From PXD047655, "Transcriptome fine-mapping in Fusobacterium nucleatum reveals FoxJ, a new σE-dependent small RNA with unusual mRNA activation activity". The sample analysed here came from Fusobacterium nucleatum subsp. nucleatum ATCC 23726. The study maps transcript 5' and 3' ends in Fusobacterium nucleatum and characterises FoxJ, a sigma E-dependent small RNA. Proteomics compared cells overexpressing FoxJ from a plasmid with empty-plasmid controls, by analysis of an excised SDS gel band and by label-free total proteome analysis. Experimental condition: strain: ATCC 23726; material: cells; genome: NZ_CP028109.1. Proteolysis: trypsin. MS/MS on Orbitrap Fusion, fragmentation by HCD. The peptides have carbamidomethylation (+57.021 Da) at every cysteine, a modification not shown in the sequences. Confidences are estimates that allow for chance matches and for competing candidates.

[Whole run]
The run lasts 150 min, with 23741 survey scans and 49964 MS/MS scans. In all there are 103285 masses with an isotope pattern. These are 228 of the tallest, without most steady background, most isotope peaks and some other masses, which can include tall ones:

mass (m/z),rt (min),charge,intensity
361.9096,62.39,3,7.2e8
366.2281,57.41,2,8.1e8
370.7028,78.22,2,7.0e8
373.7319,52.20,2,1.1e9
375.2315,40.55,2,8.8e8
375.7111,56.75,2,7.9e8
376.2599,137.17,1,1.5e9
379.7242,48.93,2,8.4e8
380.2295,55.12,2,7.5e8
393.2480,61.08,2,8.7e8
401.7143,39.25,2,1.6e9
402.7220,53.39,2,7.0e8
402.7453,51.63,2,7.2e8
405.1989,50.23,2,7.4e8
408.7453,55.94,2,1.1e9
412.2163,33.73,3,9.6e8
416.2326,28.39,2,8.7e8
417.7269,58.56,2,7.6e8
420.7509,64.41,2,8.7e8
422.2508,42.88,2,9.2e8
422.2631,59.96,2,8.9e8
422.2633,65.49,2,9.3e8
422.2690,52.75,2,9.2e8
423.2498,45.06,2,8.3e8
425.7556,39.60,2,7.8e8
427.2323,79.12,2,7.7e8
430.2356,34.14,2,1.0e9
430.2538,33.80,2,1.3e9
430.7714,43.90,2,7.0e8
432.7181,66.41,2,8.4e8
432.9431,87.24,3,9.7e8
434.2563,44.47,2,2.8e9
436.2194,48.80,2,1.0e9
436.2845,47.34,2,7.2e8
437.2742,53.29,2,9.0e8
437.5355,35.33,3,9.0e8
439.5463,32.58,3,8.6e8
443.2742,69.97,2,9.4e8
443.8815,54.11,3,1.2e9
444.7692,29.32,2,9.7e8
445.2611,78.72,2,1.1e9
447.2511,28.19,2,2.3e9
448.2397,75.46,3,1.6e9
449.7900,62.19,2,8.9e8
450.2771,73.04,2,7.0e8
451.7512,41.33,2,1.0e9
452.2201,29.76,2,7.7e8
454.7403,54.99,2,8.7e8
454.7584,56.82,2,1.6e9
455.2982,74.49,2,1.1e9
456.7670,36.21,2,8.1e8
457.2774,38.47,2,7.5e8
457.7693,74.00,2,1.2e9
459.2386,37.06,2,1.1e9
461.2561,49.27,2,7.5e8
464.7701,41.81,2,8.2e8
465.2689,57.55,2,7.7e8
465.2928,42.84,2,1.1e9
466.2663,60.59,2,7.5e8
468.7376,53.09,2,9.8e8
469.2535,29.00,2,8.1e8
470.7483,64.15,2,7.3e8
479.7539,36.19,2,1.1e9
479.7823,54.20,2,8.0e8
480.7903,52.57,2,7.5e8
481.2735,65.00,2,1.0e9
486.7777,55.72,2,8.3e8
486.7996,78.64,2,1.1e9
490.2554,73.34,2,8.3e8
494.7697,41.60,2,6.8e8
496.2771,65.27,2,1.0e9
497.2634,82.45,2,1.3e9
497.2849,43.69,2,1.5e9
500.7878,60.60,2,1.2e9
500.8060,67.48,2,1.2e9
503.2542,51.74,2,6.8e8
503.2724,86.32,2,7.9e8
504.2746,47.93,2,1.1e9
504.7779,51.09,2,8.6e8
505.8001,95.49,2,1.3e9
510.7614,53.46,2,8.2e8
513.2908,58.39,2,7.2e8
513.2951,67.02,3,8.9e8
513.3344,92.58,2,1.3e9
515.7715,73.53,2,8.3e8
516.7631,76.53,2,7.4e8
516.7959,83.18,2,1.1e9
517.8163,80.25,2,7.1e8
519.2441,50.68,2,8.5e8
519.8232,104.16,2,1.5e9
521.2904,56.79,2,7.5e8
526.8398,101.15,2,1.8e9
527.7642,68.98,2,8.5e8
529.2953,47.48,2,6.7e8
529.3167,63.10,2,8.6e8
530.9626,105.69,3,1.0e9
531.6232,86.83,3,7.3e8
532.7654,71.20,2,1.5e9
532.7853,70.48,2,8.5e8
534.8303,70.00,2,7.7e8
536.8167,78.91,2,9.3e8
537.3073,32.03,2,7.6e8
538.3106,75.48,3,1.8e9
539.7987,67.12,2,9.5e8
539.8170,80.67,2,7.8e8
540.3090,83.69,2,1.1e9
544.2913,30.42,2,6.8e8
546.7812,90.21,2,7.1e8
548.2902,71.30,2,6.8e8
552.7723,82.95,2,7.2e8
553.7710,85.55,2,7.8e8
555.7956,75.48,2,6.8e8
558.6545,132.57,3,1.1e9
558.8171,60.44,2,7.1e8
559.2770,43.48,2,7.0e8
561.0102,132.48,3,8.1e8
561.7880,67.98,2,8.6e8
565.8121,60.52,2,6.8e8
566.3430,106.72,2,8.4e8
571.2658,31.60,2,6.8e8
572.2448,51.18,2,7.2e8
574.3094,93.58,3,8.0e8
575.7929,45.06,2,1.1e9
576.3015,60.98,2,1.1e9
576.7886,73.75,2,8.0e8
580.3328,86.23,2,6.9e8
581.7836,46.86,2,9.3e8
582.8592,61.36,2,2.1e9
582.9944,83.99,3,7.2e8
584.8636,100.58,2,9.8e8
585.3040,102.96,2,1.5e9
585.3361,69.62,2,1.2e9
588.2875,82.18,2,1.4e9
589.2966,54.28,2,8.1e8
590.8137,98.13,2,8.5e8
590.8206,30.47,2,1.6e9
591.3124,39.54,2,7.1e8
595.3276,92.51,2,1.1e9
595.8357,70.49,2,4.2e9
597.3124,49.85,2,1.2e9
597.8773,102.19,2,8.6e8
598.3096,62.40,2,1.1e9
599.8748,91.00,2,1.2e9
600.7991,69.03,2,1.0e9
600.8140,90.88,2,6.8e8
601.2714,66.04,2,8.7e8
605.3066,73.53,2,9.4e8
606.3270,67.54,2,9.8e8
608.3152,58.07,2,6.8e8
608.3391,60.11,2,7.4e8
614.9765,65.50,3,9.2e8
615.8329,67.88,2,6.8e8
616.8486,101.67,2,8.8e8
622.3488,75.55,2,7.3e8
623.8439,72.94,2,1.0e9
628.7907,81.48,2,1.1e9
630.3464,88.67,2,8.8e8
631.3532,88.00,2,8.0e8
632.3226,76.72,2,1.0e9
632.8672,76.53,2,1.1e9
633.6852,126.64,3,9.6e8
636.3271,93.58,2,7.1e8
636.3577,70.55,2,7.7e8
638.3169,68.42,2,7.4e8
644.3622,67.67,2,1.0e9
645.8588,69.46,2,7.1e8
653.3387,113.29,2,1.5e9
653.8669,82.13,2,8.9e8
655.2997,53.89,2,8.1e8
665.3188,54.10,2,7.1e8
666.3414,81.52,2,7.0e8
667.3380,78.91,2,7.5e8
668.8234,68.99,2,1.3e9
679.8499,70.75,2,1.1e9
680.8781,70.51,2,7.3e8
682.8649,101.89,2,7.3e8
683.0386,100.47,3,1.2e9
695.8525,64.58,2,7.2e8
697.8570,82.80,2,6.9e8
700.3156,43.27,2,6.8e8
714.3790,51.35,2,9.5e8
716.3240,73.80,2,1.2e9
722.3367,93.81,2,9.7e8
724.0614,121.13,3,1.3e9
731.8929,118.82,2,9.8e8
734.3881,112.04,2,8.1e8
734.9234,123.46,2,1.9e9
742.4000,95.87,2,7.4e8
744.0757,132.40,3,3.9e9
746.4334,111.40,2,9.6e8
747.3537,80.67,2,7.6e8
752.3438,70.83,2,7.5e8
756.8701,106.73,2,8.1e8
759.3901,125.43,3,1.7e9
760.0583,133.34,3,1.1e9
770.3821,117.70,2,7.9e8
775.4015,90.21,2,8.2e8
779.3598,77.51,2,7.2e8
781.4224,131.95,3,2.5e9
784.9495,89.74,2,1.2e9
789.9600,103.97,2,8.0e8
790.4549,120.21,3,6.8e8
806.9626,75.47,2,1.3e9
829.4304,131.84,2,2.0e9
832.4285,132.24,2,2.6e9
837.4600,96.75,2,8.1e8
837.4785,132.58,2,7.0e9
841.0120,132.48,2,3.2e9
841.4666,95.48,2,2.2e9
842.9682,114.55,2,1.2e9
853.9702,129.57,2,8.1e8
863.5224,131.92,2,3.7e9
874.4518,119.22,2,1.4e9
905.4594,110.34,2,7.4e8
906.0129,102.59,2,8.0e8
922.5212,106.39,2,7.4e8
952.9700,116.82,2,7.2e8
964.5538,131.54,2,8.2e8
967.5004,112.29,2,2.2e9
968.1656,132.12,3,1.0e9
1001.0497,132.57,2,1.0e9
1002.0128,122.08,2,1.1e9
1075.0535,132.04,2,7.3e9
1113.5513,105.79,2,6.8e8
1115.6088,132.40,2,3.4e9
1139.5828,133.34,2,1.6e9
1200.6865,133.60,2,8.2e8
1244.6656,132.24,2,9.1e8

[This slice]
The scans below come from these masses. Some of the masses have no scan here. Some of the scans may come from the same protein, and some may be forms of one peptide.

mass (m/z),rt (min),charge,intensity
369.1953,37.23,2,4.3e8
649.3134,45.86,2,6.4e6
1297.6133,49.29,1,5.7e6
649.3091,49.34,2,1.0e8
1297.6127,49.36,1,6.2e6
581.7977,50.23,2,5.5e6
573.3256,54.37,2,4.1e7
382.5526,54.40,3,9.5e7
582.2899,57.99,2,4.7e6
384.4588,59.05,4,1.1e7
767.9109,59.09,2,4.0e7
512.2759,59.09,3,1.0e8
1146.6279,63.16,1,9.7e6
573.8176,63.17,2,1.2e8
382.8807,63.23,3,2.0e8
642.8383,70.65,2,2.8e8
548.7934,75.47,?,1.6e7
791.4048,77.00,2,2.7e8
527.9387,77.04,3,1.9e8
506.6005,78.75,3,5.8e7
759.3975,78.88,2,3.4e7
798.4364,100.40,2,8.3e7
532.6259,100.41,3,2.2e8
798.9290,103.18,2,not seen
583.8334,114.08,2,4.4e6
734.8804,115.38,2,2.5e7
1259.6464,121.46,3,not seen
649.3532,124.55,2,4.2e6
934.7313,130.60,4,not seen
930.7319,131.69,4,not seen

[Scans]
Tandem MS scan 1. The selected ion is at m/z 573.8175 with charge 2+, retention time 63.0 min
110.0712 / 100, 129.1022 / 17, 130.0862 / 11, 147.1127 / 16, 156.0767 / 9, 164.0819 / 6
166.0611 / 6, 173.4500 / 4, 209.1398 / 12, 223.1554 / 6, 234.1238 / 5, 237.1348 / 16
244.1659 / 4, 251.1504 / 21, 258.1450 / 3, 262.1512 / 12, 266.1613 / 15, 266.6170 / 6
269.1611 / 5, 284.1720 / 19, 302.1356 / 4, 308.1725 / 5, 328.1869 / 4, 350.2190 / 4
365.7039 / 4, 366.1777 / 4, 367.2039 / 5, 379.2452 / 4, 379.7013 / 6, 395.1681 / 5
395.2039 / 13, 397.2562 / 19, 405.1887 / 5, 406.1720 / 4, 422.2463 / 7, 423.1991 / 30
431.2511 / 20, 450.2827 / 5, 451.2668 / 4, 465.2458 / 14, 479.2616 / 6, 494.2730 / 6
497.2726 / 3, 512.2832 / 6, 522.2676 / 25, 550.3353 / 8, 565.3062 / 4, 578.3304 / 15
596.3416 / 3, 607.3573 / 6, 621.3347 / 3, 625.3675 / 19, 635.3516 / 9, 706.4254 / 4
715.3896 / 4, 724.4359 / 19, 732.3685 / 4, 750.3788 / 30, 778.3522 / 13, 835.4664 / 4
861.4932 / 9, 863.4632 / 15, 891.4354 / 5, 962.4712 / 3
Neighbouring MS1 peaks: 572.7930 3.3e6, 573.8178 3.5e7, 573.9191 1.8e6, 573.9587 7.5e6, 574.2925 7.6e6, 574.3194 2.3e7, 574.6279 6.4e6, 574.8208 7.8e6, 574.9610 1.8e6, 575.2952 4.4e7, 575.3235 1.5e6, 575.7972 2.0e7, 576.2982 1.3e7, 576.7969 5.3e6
Proposed sequence: N[+0.9840]GIHVIDLHK (98%)
Fragment ions:
y1 +K	147.1127
y2 +H	284.1720
y3 +L	397.2562
y4 +D	512.2832
y5 +I	625.3675
y6 +V	724.4359
y7 +H	861.4932
y7²⁺	431.2511
b4	423.1991
b5 +V	522.2676
b6 +I	635.3516
b7 +D	750.3788
b8 +L	863.4632
y1-H2O	129.1022
y1-NH3	130.0862
y2-H2O	266.1613
y3-H2O	379.2452
y4-H2O	494.2730
y5-H2O	607.3573
y6-H2O	706.4254
y7-H2O²⁺	422.2463
b4-H2O	405.1887
b4-NH3	406.1720
b7-H2O	732.3685
a3	258.1450
a4	395.2039
a8	835.4664
prec-NH3²⁺	565.3062
internal HV-CO	209.1398
internal IH-CO	223.1554
internal HV	237.1348
internal IH	251.1504
internal GIH	308.1725
internal VID	328.1869
internal IHV	350.2190
internal DLH	366.1777
internal HVID	465.2458
internal IDLH	479.2616
H immonium	110.0712

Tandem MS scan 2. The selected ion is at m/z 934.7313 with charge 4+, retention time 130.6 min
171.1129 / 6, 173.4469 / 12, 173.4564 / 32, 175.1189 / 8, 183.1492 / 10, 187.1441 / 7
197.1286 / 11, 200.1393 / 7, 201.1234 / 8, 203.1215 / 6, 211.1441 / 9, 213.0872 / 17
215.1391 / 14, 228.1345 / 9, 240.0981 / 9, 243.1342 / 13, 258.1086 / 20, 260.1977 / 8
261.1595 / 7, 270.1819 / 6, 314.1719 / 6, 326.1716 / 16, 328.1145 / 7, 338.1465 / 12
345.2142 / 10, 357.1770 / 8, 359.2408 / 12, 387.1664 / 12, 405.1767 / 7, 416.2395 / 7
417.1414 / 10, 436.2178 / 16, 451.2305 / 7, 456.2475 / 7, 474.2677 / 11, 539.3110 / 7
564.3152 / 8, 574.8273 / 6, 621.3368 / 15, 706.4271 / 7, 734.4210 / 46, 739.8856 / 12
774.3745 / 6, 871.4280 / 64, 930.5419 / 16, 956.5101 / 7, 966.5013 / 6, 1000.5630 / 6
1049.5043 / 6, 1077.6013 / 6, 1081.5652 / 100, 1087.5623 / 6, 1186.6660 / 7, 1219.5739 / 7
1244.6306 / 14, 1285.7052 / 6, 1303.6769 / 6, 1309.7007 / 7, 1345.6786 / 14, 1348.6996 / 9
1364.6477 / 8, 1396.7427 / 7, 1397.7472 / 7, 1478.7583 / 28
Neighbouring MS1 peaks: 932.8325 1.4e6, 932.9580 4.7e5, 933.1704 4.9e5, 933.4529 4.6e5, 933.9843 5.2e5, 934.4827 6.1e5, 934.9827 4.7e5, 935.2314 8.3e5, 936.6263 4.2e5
Proposed sequence: EAHLLGIPVFAM[+15.9949]IDTNVDPDLITYPIPANDDAIR (98%)
Fragment ions:
y1 +R	175.1189
y3 +AI	359.2408
y4 +D	474.2677
y7 +AND	774.3745
y8 +P	871.4280
y8²⁺	436.2178
y10 +PI	1081.5652
y11 +Y	1244.6306
y12 +T	1345.6786
b3 +EAH	338.1465
b4 +L	451.2305
b5 +L	564.3152
b6 +G	621.3368
b7 +I	734.4210
b8²⁺ +P	416.2395
b9 +V	930.5419
b10 +F	1077.6013
b10²⁺	539.3110
b11²⁺ +A	574.8273
y9-H2O	966.5013
a7	706.4271
internal LG	171.1129
internal IP-CO	183.1492
internal IT-CO	187.1441
internal PV	197.1286
internal IP	211.1441
internal DP	213.0872
internal IT	215.1391
internal PDL	326.1716
internal DPD	328.1145

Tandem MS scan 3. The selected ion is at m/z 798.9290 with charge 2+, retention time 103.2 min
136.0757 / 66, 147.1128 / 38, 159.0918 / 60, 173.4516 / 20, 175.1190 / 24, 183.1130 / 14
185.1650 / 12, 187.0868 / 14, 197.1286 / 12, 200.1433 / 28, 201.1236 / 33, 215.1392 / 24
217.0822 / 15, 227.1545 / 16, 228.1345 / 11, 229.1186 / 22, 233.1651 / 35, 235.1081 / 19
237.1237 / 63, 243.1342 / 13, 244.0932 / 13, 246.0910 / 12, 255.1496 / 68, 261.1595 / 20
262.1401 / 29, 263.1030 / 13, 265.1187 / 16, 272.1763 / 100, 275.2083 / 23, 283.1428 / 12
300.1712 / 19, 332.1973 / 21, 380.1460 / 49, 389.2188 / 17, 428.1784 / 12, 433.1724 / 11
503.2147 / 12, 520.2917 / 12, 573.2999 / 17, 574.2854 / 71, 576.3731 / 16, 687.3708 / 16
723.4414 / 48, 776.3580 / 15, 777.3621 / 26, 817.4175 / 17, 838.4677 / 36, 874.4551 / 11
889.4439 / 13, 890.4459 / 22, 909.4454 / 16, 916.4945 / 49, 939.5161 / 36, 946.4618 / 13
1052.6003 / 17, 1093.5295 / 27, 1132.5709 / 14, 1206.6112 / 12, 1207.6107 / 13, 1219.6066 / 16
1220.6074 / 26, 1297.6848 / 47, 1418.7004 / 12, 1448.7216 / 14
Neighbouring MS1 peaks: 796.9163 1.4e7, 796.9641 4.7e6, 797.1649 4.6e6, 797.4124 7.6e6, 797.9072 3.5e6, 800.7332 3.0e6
Proposed sequence: WLGGMLTN[+0.9840]FSTIKK (99%)
Fragment ions:
y1 +K	147.1128
y2 +K	275.2083
y5 +STI	576.3731
y6 +F	723.4414
y7 +N[+0.9840]	838.4677
y8 +T	939.5161
y9 +L	1052.6003
y12 +GGM	1297.6848
b2 +WL	300.1712
a2	272.1763
internal LGG	228.1345
internal GGM	246.0910
W immonium	159.0918

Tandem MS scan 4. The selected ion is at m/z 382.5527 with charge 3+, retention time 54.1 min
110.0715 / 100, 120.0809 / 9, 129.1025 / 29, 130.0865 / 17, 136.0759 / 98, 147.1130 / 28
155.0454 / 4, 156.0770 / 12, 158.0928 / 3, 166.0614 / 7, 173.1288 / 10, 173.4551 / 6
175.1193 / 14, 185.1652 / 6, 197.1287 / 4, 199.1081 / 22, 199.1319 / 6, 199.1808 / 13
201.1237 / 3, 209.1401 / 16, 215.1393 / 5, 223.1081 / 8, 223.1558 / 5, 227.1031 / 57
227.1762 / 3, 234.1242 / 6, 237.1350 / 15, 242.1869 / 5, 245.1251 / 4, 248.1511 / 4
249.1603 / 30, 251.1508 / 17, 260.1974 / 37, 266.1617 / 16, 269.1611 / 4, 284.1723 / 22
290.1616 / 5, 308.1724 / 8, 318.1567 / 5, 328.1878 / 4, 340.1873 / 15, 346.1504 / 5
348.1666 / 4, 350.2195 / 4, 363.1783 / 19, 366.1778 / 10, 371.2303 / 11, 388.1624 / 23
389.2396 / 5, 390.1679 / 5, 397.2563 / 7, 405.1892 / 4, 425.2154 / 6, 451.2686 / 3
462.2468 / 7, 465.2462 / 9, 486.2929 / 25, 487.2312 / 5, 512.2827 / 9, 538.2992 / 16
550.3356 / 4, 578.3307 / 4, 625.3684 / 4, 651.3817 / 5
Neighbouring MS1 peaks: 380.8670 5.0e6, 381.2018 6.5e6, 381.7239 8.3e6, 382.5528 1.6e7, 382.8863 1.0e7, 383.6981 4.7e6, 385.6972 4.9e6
Against scan 1, this peptide measures about 0.98 Da lighter. The peaks in common include that scan's y1, y2, y3, y4 and y5.
Proposed sequence: NGIHVIDLHK (99%)
Fragment ions:
y1 +K	147.1130
y2 +H	284.1723
y3 +L	397.2563
y3²⁺	199.1319
y4 +D	512.2827
y5 +I	625.3684
y1-H2O	129.1025
y1-NH3	130.0865
y2-H2O	266.1617
b2-NH3	155.0454
b4-NH3	405.1892
internal GIH	308.1724
internal VID	328.1878
internal IHV	350.2195
internal DLH	366.1778
internal HVID	465.2462
H immonium	110.0715

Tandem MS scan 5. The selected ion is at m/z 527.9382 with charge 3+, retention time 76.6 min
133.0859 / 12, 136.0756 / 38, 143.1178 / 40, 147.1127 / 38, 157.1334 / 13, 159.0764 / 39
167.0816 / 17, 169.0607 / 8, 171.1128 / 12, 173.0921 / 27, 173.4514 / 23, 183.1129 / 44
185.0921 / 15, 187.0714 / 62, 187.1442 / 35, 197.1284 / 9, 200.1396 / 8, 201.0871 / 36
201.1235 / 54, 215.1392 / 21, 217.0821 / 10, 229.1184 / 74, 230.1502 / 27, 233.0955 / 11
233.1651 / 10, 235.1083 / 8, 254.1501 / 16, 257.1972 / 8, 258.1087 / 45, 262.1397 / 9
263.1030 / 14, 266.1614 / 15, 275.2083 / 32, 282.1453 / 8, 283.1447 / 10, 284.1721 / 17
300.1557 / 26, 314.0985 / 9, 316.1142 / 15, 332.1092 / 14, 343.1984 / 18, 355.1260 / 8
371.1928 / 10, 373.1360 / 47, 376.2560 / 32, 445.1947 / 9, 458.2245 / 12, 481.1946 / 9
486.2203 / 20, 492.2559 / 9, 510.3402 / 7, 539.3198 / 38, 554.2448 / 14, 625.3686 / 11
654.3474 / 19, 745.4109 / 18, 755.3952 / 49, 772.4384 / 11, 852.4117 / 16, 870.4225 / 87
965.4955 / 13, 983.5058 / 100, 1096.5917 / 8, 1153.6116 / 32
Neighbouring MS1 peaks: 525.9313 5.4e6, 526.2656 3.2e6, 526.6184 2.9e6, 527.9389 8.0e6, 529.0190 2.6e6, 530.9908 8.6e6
Proposed sequence: LDAEGILDTDYTKK (99%)
Fragment ions:
y1 +K	147.1127
y2 +K	275.2083
y3 +T	376.2560
y4 +Y	539.3198
y5 +D	654.3474
y6 +T	755.3952
y7 +D	870.4225
y8 +L	983.5058
y8²⁺	492.2559
y9 +I	1096.5917
y10 +G	1153.6116
b2 +LD	229.1184
b3 +A	300.1557
b5 +EG	486.2203
y2-H2O	257.1972
y7-H2O	852.4117
y8-H2O	965.4955
b3-H2O	282.1453
a2	201.1235
a5	458.2245
internal GI-CO	143.1178
internal DA-CO	159.0764
internal GI	171.1128
internal AE-CO	173.0921
internal DA	187.0714
internal AE	201.0871
internal DT	217.0821
internal TK	230.1502
internal AEG	258.1087
internal DTD-H2O	314.0985
internal DAE	316.1142
internal DTD	332.1092
internal AEGI	371.1928
internal DAEG	373.1360
internal LDTD	445.1947
internal TDYT	481.1946
Y immonium	136.0756

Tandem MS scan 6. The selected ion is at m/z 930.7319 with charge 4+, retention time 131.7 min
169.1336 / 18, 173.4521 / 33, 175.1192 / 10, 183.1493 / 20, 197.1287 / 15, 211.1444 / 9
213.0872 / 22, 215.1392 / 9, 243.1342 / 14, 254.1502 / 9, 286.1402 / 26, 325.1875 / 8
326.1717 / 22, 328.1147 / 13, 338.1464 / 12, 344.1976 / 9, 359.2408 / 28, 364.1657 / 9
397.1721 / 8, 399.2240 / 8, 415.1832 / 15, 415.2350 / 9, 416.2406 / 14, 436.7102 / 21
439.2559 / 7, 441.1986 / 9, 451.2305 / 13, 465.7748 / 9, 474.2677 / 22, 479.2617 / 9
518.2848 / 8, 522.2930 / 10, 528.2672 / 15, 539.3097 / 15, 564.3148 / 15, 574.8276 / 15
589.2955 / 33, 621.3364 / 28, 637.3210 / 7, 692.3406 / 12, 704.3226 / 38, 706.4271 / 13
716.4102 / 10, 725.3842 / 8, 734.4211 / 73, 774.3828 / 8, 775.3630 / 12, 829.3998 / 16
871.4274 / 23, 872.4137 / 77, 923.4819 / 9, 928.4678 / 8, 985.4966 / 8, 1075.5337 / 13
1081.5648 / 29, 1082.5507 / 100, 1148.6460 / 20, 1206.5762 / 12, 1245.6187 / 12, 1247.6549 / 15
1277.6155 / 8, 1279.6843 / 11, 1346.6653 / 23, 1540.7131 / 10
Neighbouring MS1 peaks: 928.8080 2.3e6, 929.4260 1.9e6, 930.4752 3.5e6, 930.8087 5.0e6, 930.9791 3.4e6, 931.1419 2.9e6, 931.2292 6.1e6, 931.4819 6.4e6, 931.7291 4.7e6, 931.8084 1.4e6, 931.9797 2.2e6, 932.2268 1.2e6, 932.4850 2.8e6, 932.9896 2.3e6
Relative to scan 2, the neutral mass is about 16.00 Da lighter. The peaks in common include that scan's b10²⁺, b11²⁺, y1, y3, y4, y7, y8 and y10.
Proposed sequence: EAHLLGIPVFAMIDTNVDPDLITYPIPANDDAIR (99%)
Fragment ions:
y1 +R	175.1192
y3 +AI	359.2408
y4 +D	474.2677
y5 +D	589.2955
y7 +AN	774.3828
y8 +P	871.4274
y10 +PI	1081.5648
b3 +EAH	338.1464
b4 +L	451.2305
b5 +L	564.3148
b6 +G	621.3364
b7 +I	734.4211
b8²⁺ +P	416.2406
b9²⁺ +V	465.7748
b10²⁺ +F	539.3097
b11 +A	1148.6460
b11²⁺	574.8276
b12 +M	1279.6843
b7-H2O	716.4102
a7	706.4271
internal PDL	326.1717
internal DPD	328.1147
internal PVF	344.1976
internal DDAI	415.1832
internal PVFA	415.2350
internal PDLI	439.2559
internal DPDL	441.1986

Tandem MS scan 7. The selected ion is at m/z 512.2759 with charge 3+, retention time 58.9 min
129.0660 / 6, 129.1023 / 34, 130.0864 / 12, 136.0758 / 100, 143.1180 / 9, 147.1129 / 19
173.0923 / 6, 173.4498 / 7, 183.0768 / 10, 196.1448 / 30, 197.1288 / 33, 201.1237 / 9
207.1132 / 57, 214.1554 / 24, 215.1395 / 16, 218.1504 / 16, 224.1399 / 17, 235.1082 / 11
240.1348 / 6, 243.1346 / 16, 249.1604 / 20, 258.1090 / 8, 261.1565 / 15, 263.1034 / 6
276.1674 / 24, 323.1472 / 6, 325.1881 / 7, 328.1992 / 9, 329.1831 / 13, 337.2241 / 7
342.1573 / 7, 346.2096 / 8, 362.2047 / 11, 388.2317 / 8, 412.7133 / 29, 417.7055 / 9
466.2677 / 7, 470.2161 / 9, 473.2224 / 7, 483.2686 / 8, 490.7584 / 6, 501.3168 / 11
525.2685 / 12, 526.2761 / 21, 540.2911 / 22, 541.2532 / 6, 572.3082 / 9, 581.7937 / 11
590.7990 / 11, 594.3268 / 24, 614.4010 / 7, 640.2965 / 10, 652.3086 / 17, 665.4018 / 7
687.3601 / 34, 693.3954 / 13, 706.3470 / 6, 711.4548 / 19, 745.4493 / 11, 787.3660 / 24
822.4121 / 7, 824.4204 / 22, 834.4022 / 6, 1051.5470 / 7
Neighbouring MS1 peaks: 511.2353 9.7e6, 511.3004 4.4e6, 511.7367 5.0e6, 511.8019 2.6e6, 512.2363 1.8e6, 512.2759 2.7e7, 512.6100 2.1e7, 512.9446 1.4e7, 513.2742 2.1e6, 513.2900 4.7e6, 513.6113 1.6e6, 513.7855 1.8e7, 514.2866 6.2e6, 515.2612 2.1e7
Proposed sequence: QLLEAGVHFGHQAK (99%)
Fragment ions:
y1 +K	147.1129
y2 +A	218.1504
y3 +Q	346.2096
y4 +H	483.2686
y5 +G	540.2911
y6 +F	687.3601
y7 +H	824.4204
y7²⁺	412.7133
y9²⁺ +GV	490.7584
y10 +A	1051.5470
y10²⁺	526.2761
y11²⁺ +E	590.7990
y1-H2O	129.1023
y1-NH3	130.0864
y2-NH3	201.1237
y3-H2O	328.1992
y3-NH3	329.1831
y11-H2O²⁺	581.7937
b2-H2O	224.1399
b3-H2O	337.2241
b4-H2O	466.2677
b6-H2O	594.3268
b7-H2O	693.3954
a2	214.1554
internal EAG	258.1090
internal GHQ	323.1472
internal HFG	342.1573
internal FGHQ	470.2161
Likely co-fragmented peptide: AYFDYTNK (2+, m/z 511.24): b2 235.1082, y2 261.1565, y3 362.2047, y4 525.2685, y5 640.2965, y6 787.3660

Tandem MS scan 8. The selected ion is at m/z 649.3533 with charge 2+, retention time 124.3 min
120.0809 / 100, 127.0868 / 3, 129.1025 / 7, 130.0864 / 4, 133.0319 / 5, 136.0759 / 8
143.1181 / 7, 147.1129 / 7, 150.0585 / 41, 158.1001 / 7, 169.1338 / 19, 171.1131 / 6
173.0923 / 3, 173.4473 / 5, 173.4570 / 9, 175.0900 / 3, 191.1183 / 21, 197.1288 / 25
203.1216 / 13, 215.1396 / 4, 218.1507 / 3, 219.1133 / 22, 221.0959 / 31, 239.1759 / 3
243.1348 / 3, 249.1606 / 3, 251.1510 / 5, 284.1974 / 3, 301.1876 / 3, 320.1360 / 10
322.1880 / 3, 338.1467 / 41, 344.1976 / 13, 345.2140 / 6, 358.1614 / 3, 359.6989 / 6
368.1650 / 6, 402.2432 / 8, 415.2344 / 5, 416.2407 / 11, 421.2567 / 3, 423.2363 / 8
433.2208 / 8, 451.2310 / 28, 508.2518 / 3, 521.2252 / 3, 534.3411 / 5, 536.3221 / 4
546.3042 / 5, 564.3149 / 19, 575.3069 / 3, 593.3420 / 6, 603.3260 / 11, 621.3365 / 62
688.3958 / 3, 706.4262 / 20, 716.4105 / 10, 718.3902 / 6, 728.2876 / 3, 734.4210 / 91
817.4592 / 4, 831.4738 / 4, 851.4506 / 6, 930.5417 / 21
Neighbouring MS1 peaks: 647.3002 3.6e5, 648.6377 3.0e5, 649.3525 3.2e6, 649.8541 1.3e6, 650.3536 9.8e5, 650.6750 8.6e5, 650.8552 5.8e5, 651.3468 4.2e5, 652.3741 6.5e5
Relative to scan 6, the neutral mass is about 2422.21 Da lighter. Recurring here: that scan's b3, b4, b5, b6, b7 and b8²⁺.
Proposed sequence: EAHLLGIPVFAM (99%)
Fragment ions:
y1 +M	150.0585
y2 +A	221.0959
y3 +F	368.1650
b3 +EAH	338.1467
b4 +L	451.2310
b5 +L	564.3149
b6 +G	621.3365
b7 +I	734.4210
b8 +P	831.4738
b8²⁺	416.2407
b9 +V	930.5417
b3-H2O	320.1360
b4-H2O	433.2208
b5-H2O	546.3042
b6-H2O	603.3260
b7-H2O	716.4105
a2	173.0923
a4	423.2363
a5	536.3221
a6	593.3420
a7	706.4262
internal LG-CO	143.1181
internal PV-CO	169.1338
internal LG	171.1131
internal FA-CO	191.1183
internal PV	197.1288
internal FA	219.1133
internal HL	251.1510
internal LLG	284.1974
internal AHL	322.1880
internal PVF	344.1976
internal PVFA	415.2344
internal HLLG	421.2567
F immonium	120.0809

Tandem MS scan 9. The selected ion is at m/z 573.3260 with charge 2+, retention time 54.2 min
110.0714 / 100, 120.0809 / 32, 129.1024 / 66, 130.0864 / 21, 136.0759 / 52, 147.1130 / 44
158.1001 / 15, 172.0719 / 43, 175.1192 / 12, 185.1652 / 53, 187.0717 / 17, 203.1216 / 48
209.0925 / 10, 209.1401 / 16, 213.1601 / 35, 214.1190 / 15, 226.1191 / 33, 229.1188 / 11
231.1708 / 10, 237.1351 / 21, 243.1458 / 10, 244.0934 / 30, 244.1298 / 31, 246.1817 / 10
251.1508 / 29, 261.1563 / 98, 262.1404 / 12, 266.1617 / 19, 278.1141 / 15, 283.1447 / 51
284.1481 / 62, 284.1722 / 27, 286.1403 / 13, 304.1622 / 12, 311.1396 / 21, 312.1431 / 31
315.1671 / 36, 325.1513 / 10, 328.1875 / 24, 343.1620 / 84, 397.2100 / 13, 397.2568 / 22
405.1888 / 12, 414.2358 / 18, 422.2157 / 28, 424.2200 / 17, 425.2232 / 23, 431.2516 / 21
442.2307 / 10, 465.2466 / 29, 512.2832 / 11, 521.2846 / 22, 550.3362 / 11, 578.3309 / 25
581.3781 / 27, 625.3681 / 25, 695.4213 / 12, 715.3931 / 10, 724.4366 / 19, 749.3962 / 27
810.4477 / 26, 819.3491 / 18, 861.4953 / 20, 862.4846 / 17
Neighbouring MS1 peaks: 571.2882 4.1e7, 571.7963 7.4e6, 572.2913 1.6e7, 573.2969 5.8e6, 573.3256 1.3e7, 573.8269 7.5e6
Same neutral mass as scan 4, in a different charge state and at about the same time. Shared peaks include that scan's y1, y2, y3, y4 and y5.
Proposed sequence: NGIHVIDLHK (99%)
Fragment ions:
y1 +K	147.1130
y2 +H	284.1722
y3 +L	397.2568
y4 +D	512.2832
y5 +I	625.3681
y6 +V	724.4366
y7 +H	861.4953
y7²⁺	431.2516
b2 +NG	172.0719
b4 +IH	422.2157
b5 +V	521.2846
b7 +ID	749.3962
b8 +L	862.4846
y1-H2O	129.1024
y1-NH3	130.0864
y2-H2O	266.1617
b4-NH3	405.1888
internal VID	328.1875
internal HVID	465.2466
H immonium	110.0714

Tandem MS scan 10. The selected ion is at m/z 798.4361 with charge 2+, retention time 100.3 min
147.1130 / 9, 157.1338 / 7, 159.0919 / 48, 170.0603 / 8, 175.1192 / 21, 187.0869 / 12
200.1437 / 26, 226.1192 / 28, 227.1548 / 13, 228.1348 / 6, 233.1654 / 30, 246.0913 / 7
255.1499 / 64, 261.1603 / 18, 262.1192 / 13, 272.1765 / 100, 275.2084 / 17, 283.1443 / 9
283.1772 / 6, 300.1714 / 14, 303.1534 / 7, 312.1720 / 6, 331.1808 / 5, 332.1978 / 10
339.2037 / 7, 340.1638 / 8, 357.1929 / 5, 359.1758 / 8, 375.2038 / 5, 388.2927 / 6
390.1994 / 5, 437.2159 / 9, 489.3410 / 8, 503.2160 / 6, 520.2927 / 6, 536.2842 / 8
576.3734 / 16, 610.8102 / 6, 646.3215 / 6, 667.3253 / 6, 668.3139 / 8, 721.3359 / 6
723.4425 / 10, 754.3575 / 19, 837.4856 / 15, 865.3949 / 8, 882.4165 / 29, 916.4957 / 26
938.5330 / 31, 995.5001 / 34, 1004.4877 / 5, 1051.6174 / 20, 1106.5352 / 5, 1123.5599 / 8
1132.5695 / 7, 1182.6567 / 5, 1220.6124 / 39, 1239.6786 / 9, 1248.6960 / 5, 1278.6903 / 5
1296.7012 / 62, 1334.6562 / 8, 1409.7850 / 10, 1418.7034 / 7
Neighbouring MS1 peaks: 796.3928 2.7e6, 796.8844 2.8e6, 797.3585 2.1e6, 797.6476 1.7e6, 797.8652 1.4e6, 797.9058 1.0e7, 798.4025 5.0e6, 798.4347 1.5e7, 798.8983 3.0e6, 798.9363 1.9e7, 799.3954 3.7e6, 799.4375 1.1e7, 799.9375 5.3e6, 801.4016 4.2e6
Relative to scan 3, this peptide measures about 0.99 Da lighter. Shared peaks include scan 3's b2, y1, y2, y5 and y6. Moved by the same mass: that scan's y7 to 837.4856, y8 to 938.5330, y9 to 1051.6174, y12 to 1296.7012.
Proposed sequence: WLGGMLTNFSTIKK (99%)
Fragment ions:
y1 +K	147.1130
y2 +K	275.2084
y3 +I	388.2927
y4 +T	489.3410
y5 +S	576.3734
y6 +F	723.4425
y7 +N	837.4856
y8 +T	938.5330
y9 +L	1051.6174
y10 +M	1182.6567
y11 +G	1239.6786
y12 +G	1296.7012
y13 +L	1409.7850
b2 +WL	300.1714
b3 +G	357.1929
y12-H2O	1278.6903
a2	272.1765
internal LGG	228.1348
internal GGM	246.0913
internal LGGM	359.1758
W immonium	159.0919
Likely co-fragmented peptide: IFNPQIQSMVFDR (2+, m/z 797.91): y1 175.1192, b2 261.1603, b3 375.2038, y3 437.2159, y4 536.2842, y5 667.3253, y6 754.3575, y7 882.4165, y8 995.5001, y9 1123.5599, y10 1220.6124, y11 1334.6562

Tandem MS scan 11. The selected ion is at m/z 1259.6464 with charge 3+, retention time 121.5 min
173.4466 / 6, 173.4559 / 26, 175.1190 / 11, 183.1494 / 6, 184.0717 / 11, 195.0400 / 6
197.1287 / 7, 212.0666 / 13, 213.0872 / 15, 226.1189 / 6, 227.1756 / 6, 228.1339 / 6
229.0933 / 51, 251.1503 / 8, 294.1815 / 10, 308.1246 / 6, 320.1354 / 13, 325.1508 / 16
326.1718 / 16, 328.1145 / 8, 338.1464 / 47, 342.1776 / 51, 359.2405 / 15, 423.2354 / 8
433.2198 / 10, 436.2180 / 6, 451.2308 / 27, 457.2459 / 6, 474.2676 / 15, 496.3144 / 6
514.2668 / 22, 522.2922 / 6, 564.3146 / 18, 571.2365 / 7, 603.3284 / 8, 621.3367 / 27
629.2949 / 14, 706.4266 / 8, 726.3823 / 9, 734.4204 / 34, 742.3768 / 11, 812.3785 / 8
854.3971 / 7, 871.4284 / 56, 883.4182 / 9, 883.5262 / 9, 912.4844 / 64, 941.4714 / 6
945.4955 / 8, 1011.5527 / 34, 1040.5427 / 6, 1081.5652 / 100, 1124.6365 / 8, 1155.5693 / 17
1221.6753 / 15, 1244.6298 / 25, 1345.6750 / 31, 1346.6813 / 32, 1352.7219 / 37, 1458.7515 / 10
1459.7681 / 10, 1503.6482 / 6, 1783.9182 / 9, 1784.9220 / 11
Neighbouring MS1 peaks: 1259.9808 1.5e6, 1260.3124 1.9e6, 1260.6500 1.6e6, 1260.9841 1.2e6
Proposed sequence: not identified

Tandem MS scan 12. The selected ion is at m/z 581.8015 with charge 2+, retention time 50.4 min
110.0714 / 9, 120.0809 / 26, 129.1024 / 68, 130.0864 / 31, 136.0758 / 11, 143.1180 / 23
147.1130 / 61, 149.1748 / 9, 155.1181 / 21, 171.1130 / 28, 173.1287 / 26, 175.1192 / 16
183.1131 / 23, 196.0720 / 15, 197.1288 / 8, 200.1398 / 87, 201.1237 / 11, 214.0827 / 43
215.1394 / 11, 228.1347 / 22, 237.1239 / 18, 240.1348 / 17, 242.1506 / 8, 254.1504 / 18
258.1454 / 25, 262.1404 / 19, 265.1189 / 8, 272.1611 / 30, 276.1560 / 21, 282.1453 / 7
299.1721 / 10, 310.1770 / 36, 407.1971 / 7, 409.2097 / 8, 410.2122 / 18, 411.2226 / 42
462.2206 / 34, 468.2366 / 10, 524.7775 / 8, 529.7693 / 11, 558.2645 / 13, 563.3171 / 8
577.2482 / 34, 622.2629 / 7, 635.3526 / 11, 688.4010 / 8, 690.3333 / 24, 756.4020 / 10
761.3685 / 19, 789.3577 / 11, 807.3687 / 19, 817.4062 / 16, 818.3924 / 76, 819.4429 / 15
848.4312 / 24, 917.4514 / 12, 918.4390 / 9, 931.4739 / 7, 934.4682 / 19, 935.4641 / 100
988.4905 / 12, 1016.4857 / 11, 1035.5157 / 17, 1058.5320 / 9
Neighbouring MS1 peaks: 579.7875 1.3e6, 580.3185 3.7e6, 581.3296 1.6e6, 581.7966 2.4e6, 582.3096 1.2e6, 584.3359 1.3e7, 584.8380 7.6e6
Proposed sequence: NLSGIRDMEK (90%)
Fragment ions:
y1 +K	147.1130
y2 +E	276.1560
y3 +M	407.1971
y7	848.4312
y8 +S	935.4641
y8²⁺	468.2366
y9²⁺ +L	524.7775
b2 +NL	228.1347
b7	756.4020
b9 +ME	1016.4857
y1-H2O	129.1024
y1-NH3	130.0864
y2-H2O	258.1454
y8-H2O	917.4514
y8-NH3	918.4390
a2	200.1398
a9	988.4905

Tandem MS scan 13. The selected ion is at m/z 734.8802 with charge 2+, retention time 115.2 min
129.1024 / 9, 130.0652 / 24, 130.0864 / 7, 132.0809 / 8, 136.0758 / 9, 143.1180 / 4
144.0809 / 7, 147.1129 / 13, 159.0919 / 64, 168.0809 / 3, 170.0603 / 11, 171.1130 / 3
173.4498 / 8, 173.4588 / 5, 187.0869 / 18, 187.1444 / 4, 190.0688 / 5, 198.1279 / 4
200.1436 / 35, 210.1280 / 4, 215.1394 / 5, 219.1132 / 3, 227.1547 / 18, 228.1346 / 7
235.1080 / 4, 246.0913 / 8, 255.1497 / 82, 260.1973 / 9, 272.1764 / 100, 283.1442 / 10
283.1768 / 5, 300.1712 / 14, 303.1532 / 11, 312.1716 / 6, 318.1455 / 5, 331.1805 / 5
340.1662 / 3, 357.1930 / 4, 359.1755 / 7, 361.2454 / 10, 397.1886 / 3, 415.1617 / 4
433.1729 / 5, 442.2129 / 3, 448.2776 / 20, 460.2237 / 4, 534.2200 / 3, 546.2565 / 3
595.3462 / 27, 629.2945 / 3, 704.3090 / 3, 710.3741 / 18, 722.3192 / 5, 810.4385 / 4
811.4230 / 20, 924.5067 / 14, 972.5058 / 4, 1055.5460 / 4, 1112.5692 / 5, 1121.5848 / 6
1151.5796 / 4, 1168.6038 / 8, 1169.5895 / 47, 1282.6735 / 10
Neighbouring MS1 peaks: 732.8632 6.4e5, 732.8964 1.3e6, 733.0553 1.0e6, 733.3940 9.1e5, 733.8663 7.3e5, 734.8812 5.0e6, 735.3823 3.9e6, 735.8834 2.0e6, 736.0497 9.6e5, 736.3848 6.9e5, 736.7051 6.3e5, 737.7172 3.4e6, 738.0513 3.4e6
Against scan 3, this peptide measures about 128.10 Da lighter. Shared peaks include scan 3's b2 and y1. Shifted by that mass: that scan's y5 to 448.2776 (y4 here), y6 to 595.3462 (y5 here), y7 to 710.3741 (y6 here), y8 to 811.4230 (y7 here), y9 to 924.5067 (y8 here).
Proposed sequence: WLGGMLTN[+0.9840]FSTIK (99%)
Fragment ions:
y1 +K	147.1129
y2 +I	260.1973
y3 +T	361.2454
y4 +S	448.2776
y5 +F	595.3462
y6 +N[+0.9840]	710.3741
y7 +T	811.4230
y8 +L	924.5067
y9 +M	1055.5460
y10 +G	1112.5692
y11 +G	1169.5895
y12 +L	1282.6735
b2 +WL	300.1712
b3 +G	357.1930
y1-H2O	129.1024
y1-NH3	130.0864
y11-H2O	1151.5796
a2	272.1764
internal LG-CO	143.1180
internal LG	171.1130
internal LT-CO	187.1444
internal LT	215.1394
internal LGG	228.1346
internal FS	235.1080
internal GGM	246.0913
internal LGGM	359.1755
W immonium	159.0919

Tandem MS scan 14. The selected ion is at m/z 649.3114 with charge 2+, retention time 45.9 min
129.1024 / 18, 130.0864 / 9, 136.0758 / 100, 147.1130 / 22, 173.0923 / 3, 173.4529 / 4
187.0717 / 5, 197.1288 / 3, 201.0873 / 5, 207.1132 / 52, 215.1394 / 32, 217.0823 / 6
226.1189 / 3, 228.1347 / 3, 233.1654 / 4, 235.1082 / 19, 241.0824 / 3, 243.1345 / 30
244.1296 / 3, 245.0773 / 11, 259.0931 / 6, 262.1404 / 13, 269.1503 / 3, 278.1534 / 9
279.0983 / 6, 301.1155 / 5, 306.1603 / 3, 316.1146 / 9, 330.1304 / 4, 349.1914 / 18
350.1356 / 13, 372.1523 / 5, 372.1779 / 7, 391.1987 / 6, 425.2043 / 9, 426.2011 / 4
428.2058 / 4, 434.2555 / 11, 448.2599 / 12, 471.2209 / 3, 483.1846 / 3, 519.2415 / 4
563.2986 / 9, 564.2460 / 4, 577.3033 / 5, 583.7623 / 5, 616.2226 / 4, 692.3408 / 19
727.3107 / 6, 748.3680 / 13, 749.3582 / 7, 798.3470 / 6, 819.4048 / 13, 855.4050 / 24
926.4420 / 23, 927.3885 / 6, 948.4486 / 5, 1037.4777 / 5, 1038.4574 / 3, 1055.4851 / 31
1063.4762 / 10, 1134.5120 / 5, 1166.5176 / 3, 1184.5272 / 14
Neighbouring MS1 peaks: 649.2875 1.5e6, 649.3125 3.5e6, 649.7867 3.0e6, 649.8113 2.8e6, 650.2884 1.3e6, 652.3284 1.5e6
Proposed sequence: IEEAYEEMRK (99%)
Fragment ions:
y1 +K	147.1130
y3 +MR	434.2555
y4 +E	563.2986
y5 +E	692.3408
y6 +Y	855.4050
y6²⁺	428.2058
y7 +A	926.4420
y8 +E	1055.4851
y9 +E	1184.5272
b2 +IE	243.1345
b3 +E	372.1779
y1-H2O	129.1024
y1-NH3	130.0864
y8-H2O	1037.4777
y8-NH3	1038.4574
y8-H2O²⁺	519.2415
y9-H2O	1166.5176
y9-H2O²⁺	583.7623
b4-H2O	425.2043
a2	215.1394
internal EA-CO	173.0923
internal EA	201.0873
internal AY-CO	207.1132
internal AY	235.1082
internal EE-H2O	241.0824
internal EE	259.0931
internal EEA	330.1304
Y immonium	136.0758

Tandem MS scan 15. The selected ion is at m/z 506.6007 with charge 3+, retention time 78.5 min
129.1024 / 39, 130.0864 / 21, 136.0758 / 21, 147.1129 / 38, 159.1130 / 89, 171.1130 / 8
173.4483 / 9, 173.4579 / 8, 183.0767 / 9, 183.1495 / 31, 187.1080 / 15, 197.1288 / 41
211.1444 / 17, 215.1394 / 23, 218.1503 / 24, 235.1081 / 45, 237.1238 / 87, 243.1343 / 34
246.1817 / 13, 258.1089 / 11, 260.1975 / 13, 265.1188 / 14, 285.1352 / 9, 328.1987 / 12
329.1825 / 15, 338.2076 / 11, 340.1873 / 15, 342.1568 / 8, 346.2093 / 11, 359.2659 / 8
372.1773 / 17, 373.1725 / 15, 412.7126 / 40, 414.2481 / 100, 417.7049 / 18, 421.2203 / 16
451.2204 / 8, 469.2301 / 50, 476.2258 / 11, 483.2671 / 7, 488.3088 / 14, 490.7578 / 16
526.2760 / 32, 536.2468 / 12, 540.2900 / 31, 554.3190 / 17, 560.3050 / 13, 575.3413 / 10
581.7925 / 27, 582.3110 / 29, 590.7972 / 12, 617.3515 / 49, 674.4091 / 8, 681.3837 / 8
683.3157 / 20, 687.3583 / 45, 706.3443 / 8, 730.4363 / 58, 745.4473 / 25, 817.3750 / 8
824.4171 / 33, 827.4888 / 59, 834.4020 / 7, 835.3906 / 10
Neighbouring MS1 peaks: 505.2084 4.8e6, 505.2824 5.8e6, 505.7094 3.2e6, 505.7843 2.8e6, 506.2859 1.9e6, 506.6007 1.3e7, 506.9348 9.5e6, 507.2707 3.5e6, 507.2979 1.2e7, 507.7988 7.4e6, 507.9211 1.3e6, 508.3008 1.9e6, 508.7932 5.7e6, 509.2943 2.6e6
Compared with scan 7, the neutral mass is about 17.03 Da lighter. The peaks in common include that scan's y4, y5, y6, y7, y7²⁺, y9²⁺, y10²⁺ and y11²⁺.
Proposed sequence: [-17.0265]-QLLEAGVHFGHQAK (99%)
Fragment ions:
y1 +K	147.1129
y2 +A	218.1503
y3 +Q	346.2093
y4 +H	483.2671
y5 +G	540.2900
y6 +F	687.3583
y7 +H	824.4171
y7²⁺	412.7126
y9²⁺ +GV	490.7578
y10²⁺ +A	526.2760
y11²⁺ +E	590.7972
b3 +[-17.0265]-QLL	338.2076
y1-H2O	129.1024
y1-NH3	130.0864
y3-H2O	328.1987
y3-NH3	329.1825
y11-H2O²⁺	581.7925
a2	197.1288
internal EAG	258.1089
internal HFG	342.1568
Likely co-fragmented peptide: TYAVSDILK (2+, m/z 505.28): y2 260.1975, b2 265.1188, y4 488.3088, y5 575.3413, y6 674.4091, y7 745.4473

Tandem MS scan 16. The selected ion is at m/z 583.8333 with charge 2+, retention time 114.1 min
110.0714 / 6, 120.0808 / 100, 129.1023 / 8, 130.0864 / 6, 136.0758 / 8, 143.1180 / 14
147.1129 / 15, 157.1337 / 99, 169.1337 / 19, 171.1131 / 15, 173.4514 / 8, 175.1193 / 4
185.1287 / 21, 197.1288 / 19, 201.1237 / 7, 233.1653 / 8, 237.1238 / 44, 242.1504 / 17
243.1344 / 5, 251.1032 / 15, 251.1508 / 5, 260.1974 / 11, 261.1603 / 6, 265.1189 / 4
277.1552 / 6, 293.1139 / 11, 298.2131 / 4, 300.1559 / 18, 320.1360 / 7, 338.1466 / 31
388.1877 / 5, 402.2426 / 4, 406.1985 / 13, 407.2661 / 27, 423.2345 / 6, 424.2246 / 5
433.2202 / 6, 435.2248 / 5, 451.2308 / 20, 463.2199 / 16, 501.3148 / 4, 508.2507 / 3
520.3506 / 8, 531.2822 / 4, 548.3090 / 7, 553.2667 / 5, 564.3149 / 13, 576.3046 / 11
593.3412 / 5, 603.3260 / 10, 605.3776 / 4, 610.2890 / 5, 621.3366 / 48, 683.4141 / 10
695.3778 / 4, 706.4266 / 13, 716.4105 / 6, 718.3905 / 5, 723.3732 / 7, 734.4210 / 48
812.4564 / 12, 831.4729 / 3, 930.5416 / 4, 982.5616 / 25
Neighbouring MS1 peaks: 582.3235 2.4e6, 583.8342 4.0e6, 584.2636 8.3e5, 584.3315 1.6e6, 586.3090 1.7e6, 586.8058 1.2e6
Relative to scan 8, this peptide measures about 131.04 Da lighter. The peaks in common include that scan's b3, b4, b5, b6, b7, b8 and b9. Shifted by that mass: scan 8's y3 to 237.1238 (y2 here).
Proposed sequence: EAHLLGIPVFA (99%)
Fragment ions:
y2 +FA	237.1238
b3 +EAH	338.1466
b4 +L	451.2308
b5 +L	564.3149
b6 +G	621.3366
b7 +I	734.4210
b8 +P	831.4729
b9 +V	930.5416
b3-H2O	320.1360
b4-H2O	433.2202
b6-H2O	603.3260
b7-H2O	716.4105
a4	423.2345
a6	593.3412
a7	706.4266
H immonium	110.0714
F immonium	120.0808

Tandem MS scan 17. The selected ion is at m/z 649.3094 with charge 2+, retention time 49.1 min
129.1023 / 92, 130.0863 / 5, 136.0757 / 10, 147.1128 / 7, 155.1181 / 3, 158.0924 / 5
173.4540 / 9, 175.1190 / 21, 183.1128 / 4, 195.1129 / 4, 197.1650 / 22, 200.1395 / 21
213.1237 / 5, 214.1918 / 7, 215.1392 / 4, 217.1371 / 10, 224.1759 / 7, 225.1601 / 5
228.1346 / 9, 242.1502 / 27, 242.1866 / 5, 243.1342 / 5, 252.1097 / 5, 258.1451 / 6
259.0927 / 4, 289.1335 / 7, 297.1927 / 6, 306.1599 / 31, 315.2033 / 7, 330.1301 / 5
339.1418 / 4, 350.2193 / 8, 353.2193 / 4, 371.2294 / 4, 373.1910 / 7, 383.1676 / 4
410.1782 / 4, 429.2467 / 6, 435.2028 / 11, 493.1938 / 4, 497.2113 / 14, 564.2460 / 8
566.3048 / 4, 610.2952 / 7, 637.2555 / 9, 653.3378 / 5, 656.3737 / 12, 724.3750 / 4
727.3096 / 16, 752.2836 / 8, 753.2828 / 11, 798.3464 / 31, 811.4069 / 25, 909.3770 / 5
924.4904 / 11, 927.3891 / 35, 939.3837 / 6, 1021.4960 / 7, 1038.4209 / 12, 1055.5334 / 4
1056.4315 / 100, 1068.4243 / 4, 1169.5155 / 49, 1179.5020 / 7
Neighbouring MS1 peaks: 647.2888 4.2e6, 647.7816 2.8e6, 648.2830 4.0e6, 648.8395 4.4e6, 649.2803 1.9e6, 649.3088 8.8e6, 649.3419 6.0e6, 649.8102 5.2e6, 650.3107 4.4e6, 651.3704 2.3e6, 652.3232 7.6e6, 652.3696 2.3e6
Proposed sequence: KIEEAYEEMR (99%)
Fragment ions:
y1 +R	175.1190
y2 +M	306.1599
y3 +E	435.2028
y4 +E	564.2460
y5 +Y	727.3096
y6 +A	798.3464
y7 +E	927.3891
y8 +E	1056.4315
y9 +I	1169.5155
b2 +KI	242.1866
b3 +E	371.2294
y1-NH3	158.0924
y2-NH3	289.1335
y7-H2O	909.3770
y8-H2O	1038.4209
b2-H2O	224.1759
b2-NH3	225.1601
b3-H2O	353.2193
a2	214.1918
internal IE-CO	215.1392
internal IE	243.1342
internal EE	259.0927
internal EEA	330.1301
internal EEAY	493.1938
Y immonium	136.0757

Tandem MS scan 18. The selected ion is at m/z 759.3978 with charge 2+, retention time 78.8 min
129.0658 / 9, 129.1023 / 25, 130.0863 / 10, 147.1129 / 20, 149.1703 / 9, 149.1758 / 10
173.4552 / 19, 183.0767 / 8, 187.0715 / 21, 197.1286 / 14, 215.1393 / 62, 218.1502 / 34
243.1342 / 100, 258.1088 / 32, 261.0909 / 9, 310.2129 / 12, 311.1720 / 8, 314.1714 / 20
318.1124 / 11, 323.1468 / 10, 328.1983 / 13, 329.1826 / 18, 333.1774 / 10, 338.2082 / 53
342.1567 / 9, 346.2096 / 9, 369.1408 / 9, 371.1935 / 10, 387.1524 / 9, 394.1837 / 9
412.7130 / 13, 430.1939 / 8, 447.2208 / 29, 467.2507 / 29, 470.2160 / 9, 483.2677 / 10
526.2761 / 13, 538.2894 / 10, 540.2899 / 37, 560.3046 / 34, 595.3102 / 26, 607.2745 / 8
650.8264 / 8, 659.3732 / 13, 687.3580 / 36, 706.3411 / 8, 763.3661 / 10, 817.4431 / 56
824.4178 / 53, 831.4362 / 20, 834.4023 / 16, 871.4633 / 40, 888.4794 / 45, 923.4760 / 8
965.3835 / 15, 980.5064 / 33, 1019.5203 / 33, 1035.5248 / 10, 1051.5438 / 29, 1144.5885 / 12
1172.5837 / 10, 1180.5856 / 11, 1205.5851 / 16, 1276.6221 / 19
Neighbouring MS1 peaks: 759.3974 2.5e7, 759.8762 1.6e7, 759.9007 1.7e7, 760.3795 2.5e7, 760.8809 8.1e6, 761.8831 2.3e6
Same neutral mass as scan 15, in a different charge state and at about the same time. The peaks in common include scan 15's y2, y3, y4, y5, y6, y7, y7²⁺ and y10²⁺.
Proposed sequence: [-17.0265]-QLLEAGVHFGHQAK (99%)
Fragment ions:
y1 +K	147.1129
y2 +A	218.1502
y3 +Q	346.2096
y4 +H	483.2677
y5 +G	540.2899
y6 +F	687.3580
y7 +H	824.4178
y7²⁺	412.7130
y9 +GV	980.5064
y10 +A	1051.5438
y10²⁺	526.2761
y11 +E	1180.5856
b3 +[-17.0265]-QLL	338.2082
b4 +E	467.2507
b5 +A	538.2894
b6 +G	595.3102
b8 +VH	831.4362
b10 +FG	1035.5248
b11 +H	1172.5837
b12²⁺ +Q	650.8264
y1-H2O	129.1023
y1-NH3	130.0863
y3-H2O	328.1983
y3-NH3	329.1826
a2	197.1286
a3	310.2129
a11	1144.5885
internal AG	129.0658
internal LE-CO	215.1393
internal LE	243.1342
internal EAG	258.1088
internal LEA	314.1714
internal GHQ	323.1468
internal HFG	342.1567
internal LEAG	371.1935
internal GHQA	394.1837
internal FGHQ	470.2160

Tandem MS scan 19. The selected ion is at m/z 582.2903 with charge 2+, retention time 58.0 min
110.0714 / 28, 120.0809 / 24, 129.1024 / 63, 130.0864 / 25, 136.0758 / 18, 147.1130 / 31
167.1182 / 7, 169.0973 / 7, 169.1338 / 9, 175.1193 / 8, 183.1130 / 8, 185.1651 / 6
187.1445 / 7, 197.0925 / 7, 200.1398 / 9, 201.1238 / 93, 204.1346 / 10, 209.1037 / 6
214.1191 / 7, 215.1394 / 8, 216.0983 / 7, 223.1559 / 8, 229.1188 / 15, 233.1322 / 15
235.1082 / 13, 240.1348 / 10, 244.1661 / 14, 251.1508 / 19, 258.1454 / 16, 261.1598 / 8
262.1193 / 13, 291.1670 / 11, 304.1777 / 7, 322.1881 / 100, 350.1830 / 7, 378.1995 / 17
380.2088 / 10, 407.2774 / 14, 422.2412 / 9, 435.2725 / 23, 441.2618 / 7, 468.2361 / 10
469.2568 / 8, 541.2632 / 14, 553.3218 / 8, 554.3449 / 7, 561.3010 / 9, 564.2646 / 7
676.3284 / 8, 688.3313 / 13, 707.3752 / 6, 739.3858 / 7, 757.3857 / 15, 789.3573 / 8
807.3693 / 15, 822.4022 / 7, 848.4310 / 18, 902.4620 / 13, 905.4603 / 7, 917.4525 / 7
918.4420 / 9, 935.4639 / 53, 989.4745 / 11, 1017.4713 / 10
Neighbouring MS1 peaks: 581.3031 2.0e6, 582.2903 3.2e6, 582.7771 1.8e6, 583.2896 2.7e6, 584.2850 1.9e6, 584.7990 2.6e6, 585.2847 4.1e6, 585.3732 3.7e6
Relative to scan 12, the neutral mass is about 0.98 Da heavier. Shared peaks include scan 12's y1, y7, y8 and y8²⁺. Shifted by that mass: that scan's b2 to 229.1188, b7 to 757.3857, b9 to 1017.4713.
Proposed sequence: N[+0.9840]LSGIRDMEK (70%)
Fragment ions:
y1 +K	147.1130
y7	848.4310
y8 +S	935.4639
y8²⁺	468.2361
b2 +N[+0.9840]L	229.1188
b7	757.3857
b9 +ME	1017.4713
y1-H2O	129.1024
y1-NH3	130.0864
y2-H2O	258.1454
y8-H2O	917.4525
y8-NH3	918.4420
a2	201.1238
a9	989.4745

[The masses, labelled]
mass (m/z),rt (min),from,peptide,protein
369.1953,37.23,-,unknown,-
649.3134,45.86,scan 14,IEEAYEEMRK,rpsB
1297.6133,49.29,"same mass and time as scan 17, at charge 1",KIEEAYEEMR,rpsB
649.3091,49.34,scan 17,KIEEAYEEMR,rpsB
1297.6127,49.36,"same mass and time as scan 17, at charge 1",KIEEAYEEMR,rpsB
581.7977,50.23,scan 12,NLSGIRDMEK,rpsB
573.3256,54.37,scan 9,NGIHVIDLHK,rpsB
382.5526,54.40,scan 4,NGIHVIDLHK,rpsB
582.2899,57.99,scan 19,N[+0.9840]LSGIRDMEK (uncertain),"rpsB, if the peptide is right"
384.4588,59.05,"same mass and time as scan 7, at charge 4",QLLEAGVHFGHQAK,rpsB
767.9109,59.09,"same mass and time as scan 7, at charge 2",QLLEAGVHFGHQAK,rpsB
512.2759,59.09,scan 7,QLLEAGVHFGHQAK,rpsB
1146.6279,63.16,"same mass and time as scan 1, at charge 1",N[+0.9840]GIHVIDLHK,rpsB
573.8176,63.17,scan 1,N[+0.9840]GIHVIDLHK,rpsB
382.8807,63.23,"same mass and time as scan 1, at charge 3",N[+0.9840]GIHVIDLHK,rpsB
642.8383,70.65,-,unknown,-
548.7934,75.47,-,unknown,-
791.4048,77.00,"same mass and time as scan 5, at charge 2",LDAEGILDTDYTKK,rpsB
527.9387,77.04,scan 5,LDAEGILDTDYTKK,rpsB
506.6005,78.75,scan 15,[-17.0265]-QLLEAGVHFGHQAK,rpsB
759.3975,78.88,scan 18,[-17.0265]-QLLEAGVHFGHQAK,rpsB
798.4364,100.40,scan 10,WLGGMLTNFSTIKK,rpsB
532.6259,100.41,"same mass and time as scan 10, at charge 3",WLGGMLTNFSTIKK,rpsB
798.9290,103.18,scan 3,WLGGMLTN[+0.9840]FSTIKK,rpsB
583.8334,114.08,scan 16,EAHLLGIPVFA,rpsB
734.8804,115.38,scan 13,WLGGMLTN[+0.9840]FSTIK,rpsB
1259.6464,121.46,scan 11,unknown,-
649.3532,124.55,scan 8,EAHLLGIPVFAM,rpsB
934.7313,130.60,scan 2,EAHLLGIPVFAM[+15.9949]IDTNVDPDLITYPIPANDDAIR,rpsB
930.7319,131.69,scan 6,EAHLLGIPVFAMIDTNVDPDLITYPIPANDDAIR,rpsB

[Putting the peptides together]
- Scans 1, 2, 3, 4, 5, 6, 7, 8, 9, 10, 12, 13, 14, 15, 16, 17 and 18: 11 peptides of Small ribosomal subunit protein uS2 (rpsB, Q8RIH7). These scans cover residues 8-21, 36-45, 49-59, 96-109, 120-133, 148-157 and 176-209 of its 247 residues. Scan 19 may belong here too.